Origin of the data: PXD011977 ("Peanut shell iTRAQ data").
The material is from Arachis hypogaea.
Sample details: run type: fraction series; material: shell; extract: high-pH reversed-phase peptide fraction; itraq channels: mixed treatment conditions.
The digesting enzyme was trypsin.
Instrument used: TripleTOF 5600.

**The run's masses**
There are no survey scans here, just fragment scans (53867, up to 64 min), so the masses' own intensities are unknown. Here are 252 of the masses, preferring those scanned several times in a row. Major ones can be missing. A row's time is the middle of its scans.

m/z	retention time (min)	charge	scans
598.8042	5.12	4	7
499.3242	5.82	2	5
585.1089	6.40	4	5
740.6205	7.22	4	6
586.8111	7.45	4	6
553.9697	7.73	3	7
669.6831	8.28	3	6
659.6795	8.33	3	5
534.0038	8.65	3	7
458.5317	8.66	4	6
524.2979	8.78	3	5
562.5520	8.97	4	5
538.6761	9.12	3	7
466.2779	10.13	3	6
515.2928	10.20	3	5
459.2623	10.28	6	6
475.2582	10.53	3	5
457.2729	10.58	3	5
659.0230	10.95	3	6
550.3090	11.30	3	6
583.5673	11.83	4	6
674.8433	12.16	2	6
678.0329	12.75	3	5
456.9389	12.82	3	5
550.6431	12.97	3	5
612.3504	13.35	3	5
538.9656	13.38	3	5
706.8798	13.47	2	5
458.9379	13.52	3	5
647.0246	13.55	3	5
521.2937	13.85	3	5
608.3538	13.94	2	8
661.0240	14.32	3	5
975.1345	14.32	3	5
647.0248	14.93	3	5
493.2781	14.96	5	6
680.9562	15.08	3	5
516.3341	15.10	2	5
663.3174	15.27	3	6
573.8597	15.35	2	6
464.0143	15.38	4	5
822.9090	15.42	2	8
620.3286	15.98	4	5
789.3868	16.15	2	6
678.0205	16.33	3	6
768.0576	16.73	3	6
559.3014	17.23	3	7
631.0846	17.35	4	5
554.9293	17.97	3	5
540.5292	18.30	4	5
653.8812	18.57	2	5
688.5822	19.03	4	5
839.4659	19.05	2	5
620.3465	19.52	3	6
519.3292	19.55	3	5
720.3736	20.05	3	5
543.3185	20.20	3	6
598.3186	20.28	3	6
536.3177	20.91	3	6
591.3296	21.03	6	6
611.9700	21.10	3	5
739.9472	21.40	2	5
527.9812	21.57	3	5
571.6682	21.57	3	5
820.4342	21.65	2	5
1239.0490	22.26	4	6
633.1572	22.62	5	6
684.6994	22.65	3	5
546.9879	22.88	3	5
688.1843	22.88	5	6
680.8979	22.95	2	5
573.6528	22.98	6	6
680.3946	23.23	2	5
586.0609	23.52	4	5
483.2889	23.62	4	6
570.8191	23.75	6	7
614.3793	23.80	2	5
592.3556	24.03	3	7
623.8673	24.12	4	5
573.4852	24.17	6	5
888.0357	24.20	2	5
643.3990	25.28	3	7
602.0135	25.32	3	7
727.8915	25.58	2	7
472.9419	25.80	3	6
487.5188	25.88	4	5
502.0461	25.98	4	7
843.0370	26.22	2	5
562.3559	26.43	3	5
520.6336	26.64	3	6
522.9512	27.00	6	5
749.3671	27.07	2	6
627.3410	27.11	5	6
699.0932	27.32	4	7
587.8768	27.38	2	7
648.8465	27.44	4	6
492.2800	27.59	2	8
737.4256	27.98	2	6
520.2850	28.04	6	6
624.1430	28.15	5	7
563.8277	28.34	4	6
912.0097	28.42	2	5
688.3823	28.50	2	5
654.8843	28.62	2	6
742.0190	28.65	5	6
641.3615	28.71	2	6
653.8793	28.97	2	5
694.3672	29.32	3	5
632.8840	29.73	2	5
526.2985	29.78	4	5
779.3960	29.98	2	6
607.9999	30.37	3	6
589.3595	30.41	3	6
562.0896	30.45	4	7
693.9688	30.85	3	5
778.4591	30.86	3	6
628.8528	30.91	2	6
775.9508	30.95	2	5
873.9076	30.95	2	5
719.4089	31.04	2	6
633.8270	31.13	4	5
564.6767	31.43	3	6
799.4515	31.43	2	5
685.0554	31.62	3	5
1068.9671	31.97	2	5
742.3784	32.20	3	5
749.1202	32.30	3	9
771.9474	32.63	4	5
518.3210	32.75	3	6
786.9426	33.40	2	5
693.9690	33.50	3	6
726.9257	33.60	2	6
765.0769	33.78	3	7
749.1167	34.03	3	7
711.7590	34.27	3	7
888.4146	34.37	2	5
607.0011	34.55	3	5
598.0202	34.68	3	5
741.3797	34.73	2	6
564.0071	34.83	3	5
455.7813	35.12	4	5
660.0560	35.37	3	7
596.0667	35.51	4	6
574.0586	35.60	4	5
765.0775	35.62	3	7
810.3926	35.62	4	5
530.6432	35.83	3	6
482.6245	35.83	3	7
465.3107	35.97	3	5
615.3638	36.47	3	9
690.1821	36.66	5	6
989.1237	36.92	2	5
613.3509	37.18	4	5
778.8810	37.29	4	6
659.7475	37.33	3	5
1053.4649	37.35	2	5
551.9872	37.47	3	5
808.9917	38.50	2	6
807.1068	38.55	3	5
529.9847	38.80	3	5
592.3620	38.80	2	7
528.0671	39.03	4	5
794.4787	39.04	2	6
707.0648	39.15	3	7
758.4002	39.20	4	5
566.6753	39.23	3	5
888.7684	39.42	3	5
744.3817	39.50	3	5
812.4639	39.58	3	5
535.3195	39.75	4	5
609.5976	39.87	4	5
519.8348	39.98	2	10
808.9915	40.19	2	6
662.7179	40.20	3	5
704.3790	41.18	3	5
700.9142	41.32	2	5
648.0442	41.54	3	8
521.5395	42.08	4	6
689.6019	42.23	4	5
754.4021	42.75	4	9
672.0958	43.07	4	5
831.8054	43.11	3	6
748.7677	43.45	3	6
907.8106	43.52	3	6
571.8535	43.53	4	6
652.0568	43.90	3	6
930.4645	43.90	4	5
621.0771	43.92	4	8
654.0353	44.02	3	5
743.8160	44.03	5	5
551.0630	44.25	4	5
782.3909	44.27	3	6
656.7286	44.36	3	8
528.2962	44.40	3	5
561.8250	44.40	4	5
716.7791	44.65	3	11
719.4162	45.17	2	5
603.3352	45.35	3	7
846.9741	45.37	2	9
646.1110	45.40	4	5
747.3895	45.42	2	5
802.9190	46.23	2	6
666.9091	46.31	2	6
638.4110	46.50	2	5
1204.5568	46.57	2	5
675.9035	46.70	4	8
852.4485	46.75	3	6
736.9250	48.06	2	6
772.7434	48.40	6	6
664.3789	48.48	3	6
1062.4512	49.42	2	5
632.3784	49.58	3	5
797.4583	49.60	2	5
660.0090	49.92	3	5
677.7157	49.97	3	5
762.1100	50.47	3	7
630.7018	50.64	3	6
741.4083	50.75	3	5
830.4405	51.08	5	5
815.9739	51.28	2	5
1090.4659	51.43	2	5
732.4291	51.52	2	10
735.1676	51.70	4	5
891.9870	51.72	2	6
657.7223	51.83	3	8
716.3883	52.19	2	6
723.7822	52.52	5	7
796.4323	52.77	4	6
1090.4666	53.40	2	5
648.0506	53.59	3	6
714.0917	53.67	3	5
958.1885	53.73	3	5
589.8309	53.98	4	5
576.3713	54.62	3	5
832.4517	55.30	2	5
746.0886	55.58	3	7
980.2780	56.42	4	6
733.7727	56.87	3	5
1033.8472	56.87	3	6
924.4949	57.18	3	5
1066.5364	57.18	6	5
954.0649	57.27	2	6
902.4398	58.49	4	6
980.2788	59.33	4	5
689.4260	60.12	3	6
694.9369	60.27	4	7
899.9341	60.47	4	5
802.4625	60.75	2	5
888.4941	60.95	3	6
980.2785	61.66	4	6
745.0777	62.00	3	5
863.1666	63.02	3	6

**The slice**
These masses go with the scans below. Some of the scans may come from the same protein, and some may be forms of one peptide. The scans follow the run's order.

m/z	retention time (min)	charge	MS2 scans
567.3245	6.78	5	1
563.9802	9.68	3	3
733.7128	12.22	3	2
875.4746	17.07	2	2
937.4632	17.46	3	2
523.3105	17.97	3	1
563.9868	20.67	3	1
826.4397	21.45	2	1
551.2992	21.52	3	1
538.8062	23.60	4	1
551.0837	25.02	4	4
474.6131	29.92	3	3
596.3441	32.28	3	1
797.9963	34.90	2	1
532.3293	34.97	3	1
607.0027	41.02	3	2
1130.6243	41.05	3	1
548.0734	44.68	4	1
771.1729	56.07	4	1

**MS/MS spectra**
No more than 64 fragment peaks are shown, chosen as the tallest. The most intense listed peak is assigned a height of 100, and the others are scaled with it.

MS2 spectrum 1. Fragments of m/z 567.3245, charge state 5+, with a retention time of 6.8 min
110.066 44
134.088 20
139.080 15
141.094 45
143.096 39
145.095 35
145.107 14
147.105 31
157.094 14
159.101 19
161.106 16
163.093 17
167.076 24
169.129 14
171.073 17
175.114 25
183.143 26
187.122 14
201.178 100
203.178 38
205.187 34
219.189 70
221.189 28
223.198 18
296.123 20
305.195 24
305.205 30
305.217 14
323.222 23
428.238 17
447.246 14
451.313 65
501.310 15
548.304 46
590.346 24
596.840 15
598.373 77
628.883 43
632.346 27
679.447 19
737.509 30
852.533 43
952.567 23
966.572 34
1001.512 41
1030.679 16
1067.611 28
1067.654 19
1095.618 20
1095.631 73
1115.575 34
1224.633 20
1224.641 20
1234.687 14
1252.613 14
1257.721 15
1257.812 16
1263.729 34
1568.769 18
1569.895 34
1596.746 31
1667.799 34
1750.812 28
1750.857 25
Fragment matches: y_4 (501.310) | y_5 +P (598.373) | y_6 +K[+304.2054] (1030.679) | y_8^2+ +PE (628.883) | y_11 +PSE (1569.895) | b_1 +[+304.2054]-K[+304.2054] (737.509) | b_2 +D (852.533) | b_3 +N (966.572) | b_4 +E (1095.631) | b_5^2+ +P (596.840) | b_6 +A (1263.729)
Suggested sequence: [+304.2054]-K[+304.2054]DNEPAPSEPEK[+304.2054]PVQVR
Confidence in the match: 99%
Also possible: none in contention
From: PWWP domain-containing protein (Ahy_B09g098359, A0A444XR19)

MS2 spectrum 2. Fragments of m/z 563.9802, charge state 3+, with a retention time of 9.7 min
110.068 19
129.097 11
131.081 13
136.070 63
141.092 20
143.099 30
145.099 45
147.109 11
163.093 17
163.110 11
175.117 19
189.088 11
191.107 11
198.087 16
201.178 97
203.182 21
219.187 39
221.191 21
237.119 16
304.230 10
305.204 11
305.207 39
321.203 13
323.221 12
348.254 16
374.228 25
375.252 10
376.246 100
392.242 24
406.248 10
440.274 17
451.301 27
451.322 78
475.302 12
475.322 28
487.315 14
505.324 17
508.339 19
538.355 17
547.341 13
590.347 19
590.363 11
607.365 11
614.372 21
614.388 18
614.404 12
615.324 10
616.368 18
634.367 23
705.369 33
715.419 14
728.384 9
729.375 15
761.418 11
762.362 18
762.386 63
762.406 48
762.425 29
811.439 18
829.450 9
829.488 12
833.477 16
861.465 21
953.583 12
Fragment matches: y_1 +K[+304.2054] (451.322) | y_2 +Y (614.388) | y_3 +T (715.419) | y_4 +N (829.488) | b_1 +[+304.2054]-A (376.246) | b_2 +V (475.322) | b_3 +D (590.347) | b_4 +D (705.369) | b_5 +G (762.386) | b_6 +V (861.465) | a_1 (348.254)
Suggested sequence: [+304.2054]-AVDDGVNTYK[+304.2054]
Confidence in the match: 99%
Also possible: none in contention
From: CCT-theta (Ahy_A10g046958, A0A445B155)

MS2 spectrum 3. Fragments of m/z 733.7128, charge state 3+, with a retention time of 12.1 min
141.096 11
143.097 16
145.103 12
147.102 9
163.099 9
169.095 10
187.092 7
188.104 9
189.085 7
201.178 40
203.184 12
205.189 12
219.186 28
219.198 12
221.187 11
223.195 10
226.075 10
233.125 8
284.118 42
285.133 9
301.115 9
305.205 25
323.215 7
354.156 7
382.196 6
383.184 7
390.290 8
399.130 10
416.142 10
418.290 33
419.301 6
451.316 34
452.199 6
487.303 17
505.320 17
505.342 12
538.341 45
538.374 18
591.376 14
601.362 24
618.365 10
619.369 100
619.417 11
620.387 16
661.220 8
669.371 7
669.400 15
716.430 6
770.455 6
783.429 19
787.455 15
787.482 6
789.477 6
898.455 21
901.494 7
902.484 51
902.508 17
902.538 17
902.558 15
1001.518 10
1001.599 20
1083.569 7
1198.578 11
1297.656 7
Fragment matches: y_1 +K[+304.2054] (451.316) | y_2 +S (538.341) | y_3 +M (669.400) | y_4 +N (783.429) | y_5 +D (898.455) | y_8 +N[+0.9840]GQ (1198.578) | y_9 +V (1297.656) | b_1 +[+304.2054]-L (418.290) | b_2 +S (505.320) | b_3 +N (619.369) | b_4 +P (716.430) | b_5 +A (787.455) | b_6 +D (902.484) | b_3-H2O (601.362) | a_3 (591.376) | int(PA) (169.095) | int(N[+0.9840]GQ) (301.115) | int(N[+0.9840]GQD) (416.142)
Suggested sequence: [+304.2054]-LSNPADVN[+0.9840]GQDNMSK[+304.2054]
Confidence in the match: 85%
Also possible: none in contention
From: Agenet domain-containing protein (Ahy_B05g078990, A0A444Z8R7)

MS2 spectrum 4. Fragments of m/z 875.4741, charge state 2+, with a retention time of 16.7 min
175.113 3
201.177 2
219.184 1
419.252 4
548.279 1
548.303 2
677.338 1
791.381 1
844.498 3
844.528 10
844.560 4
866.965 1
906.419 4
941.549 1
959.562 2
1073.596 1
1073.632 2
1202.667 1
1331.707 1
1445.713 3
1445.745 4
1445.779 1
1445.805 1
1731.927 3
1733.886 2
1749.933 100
Fragment matches: y_8 (844.528) | y_9 +N[+0.9840] (959.562) | y_11 +GG (1073.596) | b_1 +[+304.2054]-N (419.252) | b_2 +E (548.303) | b_3 +E (677.338) | b_5 +GG (791.381) | b_6 +N[+0.9840] (906.419) | y_9-H2O (941.549) | b_12-NH3 (1445.713) | p-NH3^2+ (866.965) | p (1749.933)
Suggested sequence: [+304.2054]-NEEGGN[+0.9840]SVATVVLR
Confidence in the match: 85%
Also possible: none in contention
From: CCT-theta (Ahy_A10g046958, A0A445B155)

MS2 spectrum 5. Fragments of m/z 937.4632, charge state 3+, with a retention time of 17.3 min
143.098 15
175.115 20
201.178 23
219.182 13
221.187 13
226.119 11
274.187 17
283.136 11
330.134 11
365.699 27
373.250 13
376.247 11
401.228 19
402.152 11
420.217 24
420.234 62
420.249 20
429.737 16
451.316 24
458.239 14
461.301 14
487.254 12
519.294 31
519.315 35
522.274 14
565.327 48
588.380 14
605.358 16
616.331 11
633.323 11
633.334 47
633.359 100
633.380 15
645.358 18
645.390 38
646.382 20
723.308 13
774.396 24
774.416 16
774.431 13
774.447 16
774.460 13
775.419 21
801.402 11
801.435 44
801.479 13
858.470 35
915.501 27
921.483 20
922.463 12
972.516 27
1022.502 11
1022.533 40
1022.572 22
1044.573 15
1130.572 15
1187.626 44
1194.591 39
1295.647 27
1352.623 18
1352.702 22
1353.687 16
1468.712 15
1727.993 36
Fragment matches: y_2 +VR (274.187) | y_3 +V (373.250) | y_6 +GSQ (645.358) | y_7 +E (774.416) | y_8 +F (921.483) | y_9 +T (1022.533) | y_11 +GD (1194.591) | y_12 +T (1295.647) | y_13 +G (1352.623) | b_1 +[+304.2054]-D (420.234) | b_2 +V (519.315) | b_3 +N (633.359) | b_5 +PA (801.435) | b_6 +G (858.470) | b_7 +G (915.501) | b_8 +G (972.516) | b_10 +AS (1130.572) | b_11 +G (1187.626) | b_3-NH3 (616.331) | a_3 (605.358) | int(PAG) (226.119)
Suggested sequence: [+304.2054]-DVNPAGGGASGVGN[+0.9840]GTGDTFEGSQVVR
Confidence in the match: 45%
Also possible: [+304.2054]-DVNPAGGGASGVGNGTGDTFEGSQVVR isolated at M+1 [45%]
A deamidated peptide is hard to tell from a heavier isotope of the unmodified one.
From: PWWP domain-containing protein (Ahy_B09g098359, A0A444XR19)

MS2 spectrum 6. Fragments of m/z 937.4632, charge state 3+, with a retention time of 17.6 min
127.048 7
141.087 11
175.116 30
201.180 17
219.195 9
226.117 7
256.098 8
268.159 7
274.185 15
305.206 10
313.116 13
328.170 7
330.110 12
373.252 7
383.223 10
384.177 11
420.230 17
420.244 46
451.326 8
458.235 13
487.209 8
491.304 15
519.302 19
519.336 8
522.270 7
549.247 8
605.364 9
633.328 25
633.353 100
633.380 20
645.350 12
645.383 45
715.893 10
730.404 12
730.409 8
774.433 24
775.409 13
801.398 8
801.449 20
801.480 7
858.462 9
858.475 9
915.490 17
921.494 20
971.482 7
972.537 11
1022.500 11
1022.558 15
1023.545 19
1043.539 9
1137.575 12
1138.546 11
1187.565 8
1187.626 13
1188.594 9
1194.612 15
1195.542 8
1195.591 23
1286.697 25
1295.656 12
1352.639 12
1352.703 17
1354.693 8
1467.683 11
Fragment matches: y_1 +R (175.116) | y_2 +V (274.185) | y_3 +V (373.252) | y_8 (921.494) | y_10 +DT (1137.575) | y_13 +GTG (1352.639) | y_14 +N[+0.9840] (1467.683) | b_1 +[+304.2054]-D (420.244) | b_2 +V (519.302) | b_3 +N (633.353) | b_4 +P (730.404) | b_5 +A (801.449) | b_6 +G (858.462) | b_7 +G (915.490) | b_9 +GA (1043.539) | y_26-NH3^2+ (1187.565) | a_2 (491.304) | a_3 (605.364) | int(PAG) (226.117)
Suggested sequence: [+304.2054]-DVNPAGGGASGVGN[+0.9840]GTGDTFEGSQVVR
Confidence in the match: 85%
Also possible: [+304.2054]-DVNPAGGGASGVGNGTGDTFEGSQVVR isolated at M+1 [10%]
From: PWWP domain-containing protein (Ahy_B09g098359, A0A444XR19)

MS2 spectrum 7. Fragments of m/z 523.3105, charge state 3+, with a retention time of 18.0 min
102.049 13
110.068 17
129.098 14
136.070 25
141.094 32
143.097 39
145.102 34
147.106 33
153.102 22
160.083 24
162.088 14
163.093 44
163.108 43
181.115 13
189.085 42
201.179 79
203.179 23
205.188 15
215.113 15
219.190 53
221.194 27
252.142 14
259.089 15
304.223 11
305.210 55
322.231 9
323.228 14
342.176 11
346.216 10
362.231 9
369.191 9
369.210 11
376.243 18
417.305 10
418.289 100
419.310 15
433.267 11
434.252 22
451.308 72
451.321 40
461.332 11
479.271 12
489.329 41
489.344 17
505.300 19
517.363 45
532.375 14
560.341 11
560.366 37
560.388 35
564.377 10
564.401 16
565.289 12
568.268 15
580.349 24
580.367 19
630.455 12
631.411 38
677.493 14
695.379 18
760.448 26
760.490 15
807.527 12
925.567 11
Fragment matches: y_1 +K[+304.2054] (451.321) | y_2 +E (580.367) | y_3 +D (695.379) | b_1 +[+304.2054]-L (418.289) | b_2 +A (489.329) | b_3 +A (560.366) | b_4 +A (631.411) | b_5 +E (760.448) | a_2 (461.332) | a_3 (532.375) | cleaved tag (305.210)
Suggested sequence: [+304.2054]-LAAAELDEK[+304.2054]
Confidence in the match: 99%
Also possible: none in contention
From: BAH domain-containing protein (Ahy_B05g075955, A0A444Z2D4)

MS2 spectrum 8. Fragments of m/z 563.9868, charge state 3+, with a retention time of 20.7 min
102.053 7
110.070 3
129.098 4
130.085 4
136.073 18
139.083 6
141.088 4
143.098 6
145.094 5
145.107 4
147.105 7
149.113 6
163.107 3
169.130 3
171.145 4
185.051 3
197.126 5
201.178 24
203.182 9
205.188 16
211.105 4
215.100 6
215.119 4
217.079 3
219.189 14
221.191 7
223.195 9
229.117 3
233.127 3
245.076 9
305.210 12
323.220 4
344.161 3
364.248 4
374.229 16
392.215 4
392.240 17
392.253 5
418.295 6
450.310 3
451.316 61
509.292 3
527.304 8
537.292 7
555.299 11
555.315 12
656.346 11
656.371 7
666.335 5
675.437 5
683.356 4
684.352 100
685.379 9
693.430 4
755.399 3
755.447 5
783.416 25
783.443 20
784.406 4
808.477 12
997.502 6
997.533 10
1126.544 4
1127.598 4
Fragment matches: y_1 +K[+304.2054] (451.316) | y_4 +DEI (808.477) | b_1 +[+304.2054]-S (392.240) | b_2 +Y (555.315) | b_3 +E (684.352) | b_4 +V (783.416) | b_6 +VD (997.502) | b_7 +E (1126.544) | y_3-H2O (675.437) | b_2-H2O (537.292) | b_3-H2O (666.335) | a_1 (364.248) | a_2 (527.304) | a_3 (656.346) | int(EV-H2O) (211.105) | int(VD) (215.100) | int(DE-CO) (217.079) | int(EV) (229.117) | int(DE) (245.076) | immonium E (102.053) | immonium Y (136.073) | cleaved tag (305.210)
Suggested sequence: [+304.2054]-SYEVVDEIK[+304.2054]
Confidence in the match: 99%
Also possible: none in contention
From: Peroxidase (Ahy_A10g047994, A0A445B449)

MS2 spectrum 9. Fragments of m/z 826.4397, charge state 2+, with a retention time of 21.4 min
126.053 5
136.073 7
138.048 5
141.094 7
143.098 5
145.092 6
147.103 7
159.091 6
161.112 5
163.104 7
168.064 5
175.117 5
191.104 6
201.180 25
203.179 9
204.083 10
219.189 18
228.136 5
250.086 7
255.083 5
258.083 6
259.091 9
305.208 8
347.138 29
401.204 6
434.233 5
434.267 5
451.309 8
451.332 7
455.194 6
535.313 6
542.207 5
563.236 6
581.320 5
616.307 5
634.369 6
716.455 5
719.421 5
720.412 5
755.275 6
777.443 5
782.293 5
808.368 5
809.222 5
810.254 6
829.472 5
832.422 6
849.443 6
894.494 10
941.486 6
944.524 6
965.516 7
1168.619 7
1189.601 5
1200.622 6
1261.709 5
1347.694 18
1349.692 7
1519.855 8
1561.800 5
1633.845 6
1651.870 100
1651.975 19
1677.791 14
Fragment matches: y_1 +R (175.117) | y_5 (616.307) | b_2 +[+304.2054]-FE (581.320) | b_5 +EAI (894.494) | b_6 +A (965.516) | b_10 (1349.692)
Suggested sequence: [+304.2054]-FEEAIAAPESQR
Confidence in the match: 90%
Also possible: none in contention
From: Serine/threonine-protein phosphatase 5 (Ahy_B01g051504, A0A445AM10)

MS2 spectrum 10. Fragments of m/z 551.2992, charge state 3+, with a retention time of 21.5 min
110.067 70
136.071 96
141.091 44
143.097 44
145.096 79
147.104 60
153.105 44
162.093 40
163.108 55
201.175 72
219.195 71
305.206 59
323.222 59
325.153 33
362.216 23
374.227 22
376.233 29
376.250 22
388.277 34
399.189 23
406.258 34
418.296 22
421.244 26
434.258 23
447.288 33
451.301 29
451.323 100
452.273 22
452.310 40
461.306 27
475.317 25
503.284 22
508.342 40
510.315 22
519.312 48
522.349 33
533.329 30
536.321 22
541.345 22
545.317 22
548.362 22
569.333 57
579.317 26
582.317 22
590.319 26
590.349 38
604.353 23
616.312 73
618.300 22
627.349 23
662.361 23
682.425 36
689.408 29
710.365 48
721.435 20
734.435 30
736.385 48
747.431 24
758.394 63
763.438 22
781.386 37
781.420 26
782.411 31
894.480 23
Fragment matches: y_5 (616.312) | y_7 +AA (758.394) | b_1 +[+304.2054]-F (452.273) | b_3 +EE (710.365) | b_5 +AI (894.480)
Suggested sequence: [+304.2054]-FEEAIAAPESQR
Confidence in the match: 45%
Also possible: none in contention
From: Serine/threonine-protein phosphatase 5 (Ahy_B01g051504, A0A445AM10), if the peptide is right

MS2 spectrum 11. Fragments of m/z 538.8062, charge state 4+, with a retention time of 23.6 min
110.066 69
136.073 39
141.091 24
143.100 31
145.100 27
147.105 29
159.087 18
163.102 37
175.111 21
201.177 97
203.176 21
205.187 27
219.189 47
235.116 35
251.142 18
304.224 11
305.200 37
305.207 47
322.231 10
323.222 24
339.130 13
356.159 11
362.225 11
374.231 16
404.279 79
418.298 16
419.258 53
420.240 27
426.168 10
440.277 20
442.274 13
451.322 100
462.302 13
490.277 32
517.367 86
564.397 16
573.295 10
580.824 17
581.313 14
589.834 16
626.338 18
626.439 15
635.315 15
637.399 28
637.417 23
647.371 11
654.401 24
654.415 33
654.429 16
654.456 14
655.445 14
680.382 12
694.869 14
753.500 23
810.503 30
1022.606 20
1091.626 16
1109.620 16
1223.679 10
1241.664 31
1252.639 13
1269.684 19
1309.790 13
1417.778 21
Fragment matches: y_1 +K[+304.2054] (451.322) | y_3 +VS (637.417) | y_5^2+ +FV (442.274) | b_1 +[+304.2054]-V (404.279) | b_2 +L (517.367) | b_3 +H (654.429) | b_4 +V (753.500) | b_5 +G (810.503) | b_7 +PD (1022.606) | b_8 +S (1109.620) | b_8-H2O (1091.626) | b_9-H2O^2+ (626.338) | a_3 (626.439)
Suggested sequence: [+304.2054]-VLHVGPDSC[+57.0215]FVVSK[+304.2054]
Confidence in the match: 99%
Also possible: none in contention
From: Uncharacterized protein (Ahy_B06g085880, A0A444YW22)

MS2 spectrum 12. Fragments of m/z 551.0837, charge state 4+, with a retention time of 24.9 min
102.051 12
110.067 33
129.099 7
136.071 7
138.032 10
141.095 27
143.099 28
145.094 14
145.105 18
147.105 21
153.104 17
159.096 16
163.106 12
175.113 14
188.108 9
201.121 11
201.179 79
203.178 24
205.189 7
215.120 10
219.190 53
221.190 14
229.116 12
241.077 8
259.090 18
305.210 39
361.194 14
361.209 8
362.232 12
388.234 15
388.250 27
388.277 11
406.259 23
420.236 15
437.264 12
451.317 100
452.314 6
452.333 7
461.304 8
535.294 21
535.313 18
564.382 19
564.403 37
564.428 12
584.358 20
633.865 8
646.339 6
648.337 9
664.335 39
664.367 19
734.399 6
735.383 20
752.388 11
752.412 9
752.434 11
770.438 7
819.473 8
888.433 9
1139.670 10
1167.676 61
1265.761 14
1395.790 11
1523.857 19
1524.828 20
Fragment matches: y_1 +K[+304.2054] (451.317) | y_2 +I (564.403) | b_1 +[+304.2054]-T (406.259) | b_2 +E (535.294) | b_3 +E (664.335) | b_4 +A (735.383) | b_5 +K[+304.2054] (1167.676) | b_7 +VE (1395.790) | b_8 +E (1524.828) | b_9^2+ +L (819.473) | b_3-H2O (646.339) | cleaved tag (305.210)
Suggested sequence: [+304.2054]-TEEAK[+304.2054]VEELIK[+304.2054]
Confidence in the match: 99%
Also possible: none in contention
From: CCT-theta (Ahy_A10g046958, A0A445B155)

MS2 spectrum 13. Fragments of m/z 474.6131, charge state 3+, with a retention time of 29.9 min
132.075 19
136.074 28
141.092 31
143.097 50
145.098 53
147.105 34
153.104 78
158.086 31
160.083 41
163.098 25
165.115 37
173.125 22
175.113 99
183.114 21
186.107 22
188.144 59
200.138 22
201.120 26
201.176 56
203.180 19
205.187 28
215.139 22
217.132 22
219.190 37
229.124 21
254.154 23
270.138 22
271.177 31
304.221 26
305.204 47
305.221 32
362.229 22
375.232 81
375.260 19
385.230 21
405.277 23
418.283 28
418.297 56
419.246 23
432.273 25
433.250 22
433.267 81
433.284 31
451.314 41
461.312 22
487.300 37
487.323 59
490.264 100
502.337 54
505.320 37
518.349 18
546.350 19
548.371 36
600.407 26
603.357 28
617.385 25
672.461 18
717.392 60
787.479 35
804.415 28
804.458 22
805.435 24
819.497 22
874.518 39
Fragment matches: y_3 +SLR (375.232) | y_4 +N[+0.9840] (490.264) | y_5 +I (603.357) | y_6 +N (717.392) | y_7 +S (804.415) | b_1 +[+304.2054]-L (418.297) | b_2 +S (505.320) | b_5 +LSN (819.497) | y_2-NH3 (271.177) | b_2-H2O (487.323) | b_3-H2O (600.407)
Suggested sequence: [+304.2054]-LSLSNIN[+0.9840]SLR
Confidence in the match: 99%
Also possible: none in contention
From: Peroxidase (Ahy_A10g047994, A0A445B449)

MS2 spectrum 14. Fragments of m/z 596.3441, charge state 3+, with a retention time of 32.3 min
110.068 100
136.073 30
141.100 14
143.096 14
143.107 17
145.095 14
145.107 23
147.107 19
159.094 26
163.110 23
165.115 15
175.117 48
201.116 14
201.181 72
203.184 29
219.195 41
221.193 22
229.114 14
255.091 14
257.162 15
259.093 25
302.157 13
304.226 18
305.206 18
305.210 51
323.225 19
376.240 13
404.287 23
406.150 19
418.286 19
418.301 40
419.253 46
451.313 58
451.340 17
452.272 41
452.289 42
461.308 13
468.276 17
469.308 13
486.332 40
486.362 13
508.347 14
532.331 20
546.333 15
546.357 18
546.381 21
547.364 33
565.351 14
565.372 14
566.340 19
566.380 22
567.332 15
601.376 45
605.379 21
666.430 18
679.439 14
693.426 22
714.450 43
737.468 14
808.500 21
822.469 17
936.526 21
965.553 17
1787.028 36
Fragment matches: y_1 +R (175.117) | y_4 +LVV (486.332) | y_5 +D (601.376) | y_6 +L (714.450) | y_8 +NH (965.553) | b_1 +[+304.2054]-F (452.289) | b_2 +L (565.372) | b_3 +Q (693.426) | b_4 +E (822.469) | b_5 +N (936.526) | y_2-NH3 (257.162) | y_4-NH3 (469.308) | b_2-H2O (547.364) | p (1787.028)
Suggested sequence: [+304.2054]-FLQENHLDLVVR
Confidence in the match: 99%
Also possible: none in contention
From: Serine/threonine-protein phosphatase 5 (Ahy_B01g051504, A0A445AM10)

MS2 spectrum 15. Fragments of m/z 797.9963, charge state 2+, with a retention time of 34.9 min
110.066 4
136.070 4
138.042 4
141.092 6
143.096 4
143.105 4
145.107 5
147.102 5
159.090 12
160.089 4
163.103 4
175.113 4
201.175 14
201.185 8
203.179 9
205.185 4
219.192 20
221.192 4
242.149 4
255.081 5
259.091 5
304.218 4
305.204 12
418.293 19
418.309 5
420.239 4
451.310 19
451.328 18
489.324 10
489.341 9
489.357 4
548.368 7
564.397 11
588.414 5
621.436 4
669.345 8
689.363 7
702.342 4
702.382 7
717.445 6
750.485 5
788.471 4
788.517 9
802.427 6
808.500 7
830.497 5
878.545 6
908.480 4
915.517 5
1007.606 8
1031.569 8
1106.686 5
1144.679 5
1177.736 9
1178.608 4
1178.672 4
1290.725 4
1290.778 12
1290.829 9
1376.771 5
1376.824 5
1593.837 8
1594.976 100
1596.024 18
Fragment matches: y_1 +K[+304.2054] (451.310) | y_2 +L (564.397) | y_3 +G (621.436) | y_5 +AW (878.545) | b_1 +[+304.2054]-L (418.293) | b_2 +A (489.341) | b_4 +VE (717.445) | b_5 +A (788.471) | b_7 +WG (1031.569) | b_8 +L (1144.679) | p (1594.976) | immonium W (159.090)
Suggested sequence: [+304.2054]-LAVEAWGLK[+304.2054]
Confidence in the match: 99%
Also possible: none in contention
From: Aminotransferase class V domain-containing protein (Ahy_A07g031456, A0A445C415)

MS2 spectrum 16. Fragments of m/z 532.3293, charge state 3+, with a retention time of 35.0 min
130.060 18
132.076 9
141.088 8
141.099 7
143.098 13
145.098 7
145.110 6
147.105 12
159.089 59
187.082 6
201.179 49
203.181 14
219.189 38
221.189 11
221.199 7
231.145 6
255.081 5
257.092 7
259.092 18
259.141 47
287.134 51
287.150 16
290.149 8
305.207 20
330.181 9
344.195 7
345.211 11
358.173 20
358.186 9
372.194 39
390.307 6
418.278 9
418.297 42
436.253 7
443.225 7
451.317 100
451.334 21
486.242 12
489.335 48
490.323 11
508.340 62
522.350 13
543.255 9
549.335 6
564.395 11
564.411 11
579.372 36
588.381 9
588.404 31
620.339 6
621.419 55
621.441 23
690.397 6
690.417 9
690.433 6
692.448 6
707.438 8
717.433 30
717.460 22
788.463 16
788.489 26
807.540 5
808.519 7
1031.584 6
Same neutral mass as scan 15, at another charge and at about the same time. Recurring here: scan 15's b_1, b_2, b_4, b_5, b_7, y_1 and y_2.
Fragment matches: y_1 +K[+304.2054] (451.317) | y_2 +L (564.395) | y_3 +G (621.419) | b_1 +[+304.2054]-L (418.297) | b_2 +A (489.335) | b_3 +V (588.404) | b_4 +E (717.433) | b_5 +A (788.489) | b_7 +WG (1031.584) | a_1 (390.307)
Suggested sequence: [+304.2054]-LAVEAWGLK[+304.2054]
Confidence in the match: 99%
Also possible: none in contention
From: Aminotransferase class V domain-containing protein (Ahy_A07g031456, A0A445C415)

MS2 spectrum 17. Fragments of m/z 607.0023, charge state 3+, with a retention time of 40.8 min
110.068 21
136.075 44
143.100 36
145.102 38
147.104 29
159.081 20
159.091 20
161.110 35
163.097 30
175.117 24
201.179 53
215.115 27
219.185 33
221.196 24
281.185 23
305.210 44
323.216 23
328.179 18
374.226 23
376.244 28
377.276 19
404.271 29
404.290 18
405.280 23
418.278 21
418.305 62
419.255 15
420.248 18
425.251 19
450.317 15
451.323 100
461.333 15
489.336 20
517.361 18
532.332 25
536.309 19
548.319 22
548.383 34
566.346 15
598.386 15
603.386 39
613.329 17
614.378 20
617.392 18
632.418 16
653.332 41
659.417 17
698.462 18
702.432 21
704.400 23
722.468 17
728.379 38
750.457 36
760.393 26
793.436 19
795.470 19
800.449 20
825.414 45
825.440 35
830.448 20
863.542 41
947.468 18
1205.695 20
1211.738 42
Fragment matches: y_1 +R (175.117) | y_7 (728.379) | y_8 +P (825.440) | b_1 +[+304.2054]-L (418.305) | b_2 +A (489.336) | b_3 +N (603.386) | b_4 +F (750.457) | b_5 +L (863.542)
Suggested sequence: [+304.2054]-LANFLMPPQSSGPR
Confidence in the match: 99%
Also possible: none in contention
From: Agenet domain-containing protein (Ahy_B05g078990, A0A444Z8R7)

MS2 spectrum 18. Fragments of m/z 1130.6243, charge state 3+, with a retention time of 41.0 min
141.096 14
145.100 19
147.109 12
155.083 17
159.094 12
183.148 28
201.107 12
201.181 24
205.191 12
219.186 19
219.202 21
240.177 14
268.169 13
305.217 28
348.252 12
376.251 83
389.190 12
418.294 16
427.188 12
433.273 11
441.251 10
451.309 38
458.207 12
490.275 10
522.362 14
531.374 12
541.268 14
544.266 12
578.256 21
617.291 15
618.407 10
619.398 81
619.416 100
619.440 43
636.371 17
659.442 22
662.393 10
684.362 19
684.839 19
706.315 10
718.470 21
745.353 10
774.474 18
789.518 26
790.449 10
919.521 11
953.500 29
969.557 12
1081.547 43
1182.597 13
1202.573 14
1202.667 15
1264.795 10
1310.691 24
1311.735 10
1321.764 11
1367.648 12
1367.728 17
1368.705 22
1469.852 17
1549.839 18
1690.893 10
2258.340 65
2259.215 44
Fragment matches: y_2 +AK[+304.2054] (522.362) | y_3 +P (619.416) | y_4 +V (718.470) | y_5 +A (789.518) | b_1 +[+304.2054]-A (376.251) | b_3 +PY (636.371) | b_6 +TTD (953.500) | b_8 +GA (1081.547) | b_9 +T (1182.597) | b_11 +QG (1367.648) | b_14 +PIL (1690.893) | y_25-NH3^2+ (1368.705) | a_1 (348.252)
Suggested sequence: [+304.2054]-APYTTDGATQGPILFSSLATSTDAVPAK[+304.2054] isolated at M+1
Confidence in the match: 85%
Also possible: none in contention
From: Agenet domain-containing protein (Ahy_B05g078990, A0A444Z8R7)

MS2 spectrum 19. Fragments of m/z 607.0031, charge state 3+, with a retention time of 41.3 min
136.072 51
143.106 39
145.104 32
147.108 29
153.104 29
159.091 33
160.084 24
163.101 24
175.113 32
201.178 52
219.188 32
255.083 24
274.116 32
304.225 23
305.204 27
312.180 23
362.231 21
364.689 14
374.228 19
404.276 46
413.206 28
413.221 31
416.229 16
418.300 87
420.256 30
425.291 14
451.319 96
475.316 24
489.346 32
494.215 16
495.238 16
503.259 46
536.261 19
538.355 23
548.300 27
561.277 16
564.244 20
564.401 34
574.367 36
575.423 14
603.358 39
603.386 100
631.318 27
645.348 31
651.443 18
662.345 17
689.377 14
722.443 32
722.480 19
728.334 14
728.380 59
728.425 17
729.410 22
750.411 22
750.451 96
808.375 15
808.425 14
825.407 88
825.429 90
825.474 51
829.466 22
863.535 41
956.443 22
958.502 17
The same precursor as scan 17 and at about the same time. Shared peaks include that scan's b_1, b_2, b_3, b_4, b_5, y_7 and y_8.
Fragment matches: y_4 (416.229) | y_5 +S (503.259) | y_6 +Q (631.318) | y_7 +P (728.380) | y_7^2+ (364.689) | y_8 +P (825.429) | y_8^2+ (413.221) | b_1 +[+304.2054]-L (418.300) | b_2 +A (489.346) | b_3 +N (603.386) | b_4 +F (750.451) | b_5 +L (863.535)
Suggested sequence: [+304.2054]-LANFLMPPQSSGPR
Confidence in the match: 99%
Also possible: none in contention
From: Agenet domain-containing protein (Ahy_B05g078990, A0A444Z8R7)

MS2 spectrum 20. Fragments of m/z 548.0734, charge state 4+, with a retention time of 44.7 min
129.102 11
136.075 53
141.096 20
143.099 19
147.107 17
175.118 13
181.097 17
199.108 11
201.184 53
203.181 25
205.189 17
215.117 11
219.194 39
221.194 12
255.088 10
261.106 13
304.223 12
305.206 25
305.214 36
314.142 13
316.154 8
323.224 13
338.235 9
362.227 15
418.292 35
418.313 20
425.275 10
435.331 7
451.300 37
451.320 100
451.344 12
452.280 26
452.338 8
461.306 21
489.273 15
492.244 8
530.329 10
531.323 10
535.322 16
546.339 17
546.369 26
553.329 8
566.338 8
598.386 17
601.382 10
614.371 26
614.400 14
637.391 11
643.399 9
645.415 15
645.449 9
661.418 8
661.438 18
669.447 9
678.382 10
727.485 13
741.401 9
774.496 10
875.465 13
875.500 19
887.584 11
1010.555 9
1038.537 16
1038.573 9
Fragment matches: y_1 +K[+304.2054] (451.320) | y_2 +Y (614.371) | b_1 +[+304.2054]-L (418.292) | b_2 +Q (546.339) | b_3 +V (645.415) | b_5 +N[+0.9840]D (875.465) | b_6 +Y (1038.537) | immonium Y (136.075) | cleaved tag (305.206)
Suggested sequence: [+304.2054]-LQVN[+0.9840]DYPTLLLYK[+304.2054]
Confidence in the match: 95%
Also possible: none in contention
From: protein disulfide-isomerase (Ahy_A07g037335, A0A444Y916)

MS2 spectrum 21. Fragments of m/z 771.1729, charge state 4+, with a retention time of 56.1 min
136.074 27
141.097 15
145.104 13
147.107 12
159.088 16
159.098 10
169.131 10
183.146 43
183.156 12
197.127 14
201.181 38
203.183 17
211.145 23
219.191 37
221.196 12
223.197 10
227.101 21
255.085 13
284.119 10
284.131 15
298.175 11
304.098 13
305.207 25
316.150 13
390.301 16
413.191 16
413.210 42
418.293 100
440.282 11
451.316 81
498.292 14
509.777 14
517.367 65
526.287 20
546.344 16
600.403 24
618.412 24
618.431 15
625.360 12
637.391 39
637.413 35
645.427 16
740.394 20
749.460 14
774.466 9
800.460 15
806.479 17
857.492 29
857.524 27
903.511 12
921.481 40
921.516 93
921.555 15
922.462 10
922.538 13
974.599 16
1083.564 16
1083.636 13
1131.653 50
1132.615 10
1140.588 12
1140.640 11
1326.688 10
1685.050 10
Fragment matches: y_1 +K[+304.2054] (451.316) | y_2 +W (637.391) | y_3 +Y (800.460) | y_4 +G (857.492) | y_6 +PE (1083.564) | y_7 +G (1140.588) | y_9 +DA (1326.688) | b_1 +[+304.2054]-I (418.293) | b_2 +V (517.367) | b_3 +T (618.412) | b_4 +M (749.460) | b_5 +G (806.479) | b_6 +D (921.516) | b_8 +PL (1131.653) | b_3-H2O (600.403) | a_1 (390.301) | int(PL) (211.145) | int(PE) (227.101) | int(PLS) (298.175) | int(MGD) (304.098) | int(LSD) (316.150) | int(PLSDL) (526.287) | int(PLSDLV) (625.360) | immonium Y (136.074)
Suggested sequence: [+304.2054]-IVTMGDPLPLSDLVDAGPEGYWK[+304.2054]
Confidence in the match: 99%
Also possible: none in contention
From: Agenet domain-containing protein (Ahy_B05g078990, A0A444Z8R7)

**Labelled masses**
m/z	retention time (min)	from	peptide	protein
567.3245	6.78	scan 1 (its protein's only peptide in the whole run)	[+304.2054]-K[+304.2054]DNEPAPSEPEK[+304.2054]PVQVR	PWWP domain-containing protein (A0A444XR19) (rests on one peptide)
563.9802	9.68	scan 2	[+304.2054]-AVDDGVNTYK[+304.2054]	CCT-theta (A0A445B155)
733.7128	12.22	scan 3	[+304.2054]-LSNPADVN[+0.9840]GQDNMSK[+304.2054]	Agenet domain-containing protein (A0A444Z8R7)
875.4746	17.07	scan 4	[+304.2054]-NEEGGN[+0.9840]SVATVVLR	CCT-theta (A0A445B155)
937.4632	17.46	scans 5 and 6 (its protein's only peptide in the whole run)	[+304.2054]-DVNPAGGGASGVGN[+0.9840]GTGDTFEGSQVVR (modification uncertain)	PWWP domain-containing protein (A0A444XR19) (rests on one peptide)
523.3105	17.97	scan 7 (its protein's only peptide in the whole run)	[+304.2054]-LAAAELDEK[+304.2054]	BAH domain-containing protein (A0A444Z2D4) (rests on one peptide)
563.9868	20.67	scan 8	[+304.2054]-SYEVVDEIK[+304.2054]	Peroxidase (A0A445B449)
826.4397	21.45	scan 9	[+304.2054]-FEEAIAAPESQR	Serine/threonine-protein phosphatase 5 (A0A445AM10)
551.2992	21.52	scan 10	[+304.2054]-FEEAIAAPESQR (only a guess)	Serine/threonine-protein phosphatase 5 (A0A445AM10), if the peptide is right
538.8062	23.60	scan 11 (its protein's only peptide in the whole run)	[+304.2054]-VLHVGPDSC[+57.0215]FVVSK[+304.2054]	Uncharacterized protein (A0A444YW22) (rests on one peptide)
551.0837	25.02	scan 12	[+304.2054]-TEEAK[+304.2054]VEELIK[+304.2054]	CCT-theta (A0A445B155)
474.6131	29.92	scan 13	[+304.2054]-LSLSNIN[+0.9840]SLR	Peroxidase (A0A445B449)
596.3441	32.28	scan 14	[+304.2054]-FLQENHLDLVVR	Serine/threonine-protein phosphatase 5 (A0A445AM10)
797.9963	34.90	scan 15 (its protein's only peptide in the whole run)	[+304.2054]-LAVEAWGLK[+304.2054]	Aminotransferase class V domain-containing protein (A0A445C415) (rests on one peptide)
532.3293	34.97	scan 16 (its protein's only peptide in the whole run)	[+304.2054]-LAVEAWGLK[+304.2054]	Aminotransferase class V domain-containing protein (A0A445C415) (rests on one peptide)
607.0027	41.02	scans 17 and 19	[+304.2054]-LANFLMPPQSSGPR	Agenet domain-containing protein (A0A444Z8R7)
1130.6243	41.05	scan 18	[+304.2054]-APYTTDGATQGPILFSSLATSTDAVPAK[+304.2054] isolated at M+1	Agenet domain-containing protein (A0A444Z8R7)
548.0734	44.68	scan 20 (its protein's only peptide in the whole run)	[+304.2054]-LQVN[+0.9840]DYPTLLLYK[+304.2054]	protein disulfide-isomerase (A0A444Y916) (rests on one peptide)
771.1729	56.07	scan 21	[+304.2054]-IVTMGDPLPLSDLVDAGPEGYWK[+304.2054]	Agenet domain-containing protein (A0A444Z8R7)

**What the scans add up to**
- Scans 1, 5 and 6: 2 peptides of PWWP domain-containing protein (Ahy_B09g098359, A0A444XR19). These scans cover residues 85-111 and 717-733 of its 895 residues.
- Scans 2, 4 and 12: 3 peptides of CCT-theta (Ahy_A10g046958, A0A445B155). These scans cover residues 275-285, 369-382 and 395-404 of its 547 residues.
- Scans 3, 17, 18, 19 and 21: 4 peptides of Agenet domain-containing protein (Ahy_B05g078990, A0A444Z8R7). These scans cover residues 1499-1521, 1793-1807, 1897-1910 and 1988-2015 of its 2097 residues.
- Scans 8 and 13: 2 peptides of Peroxidase (Ahy_A10g047994, A0A445B449). These scans cover residues 91-109 of its 344 residues.
- Scans 9 and 14: 2 peptides of Serine/threonine-protein phosphatase 5 (Ahy_B01g051504, A0A445AM10). These scans cover residues 131-142 and 455-466 of its 539 residues. Scan 10 may belong here too.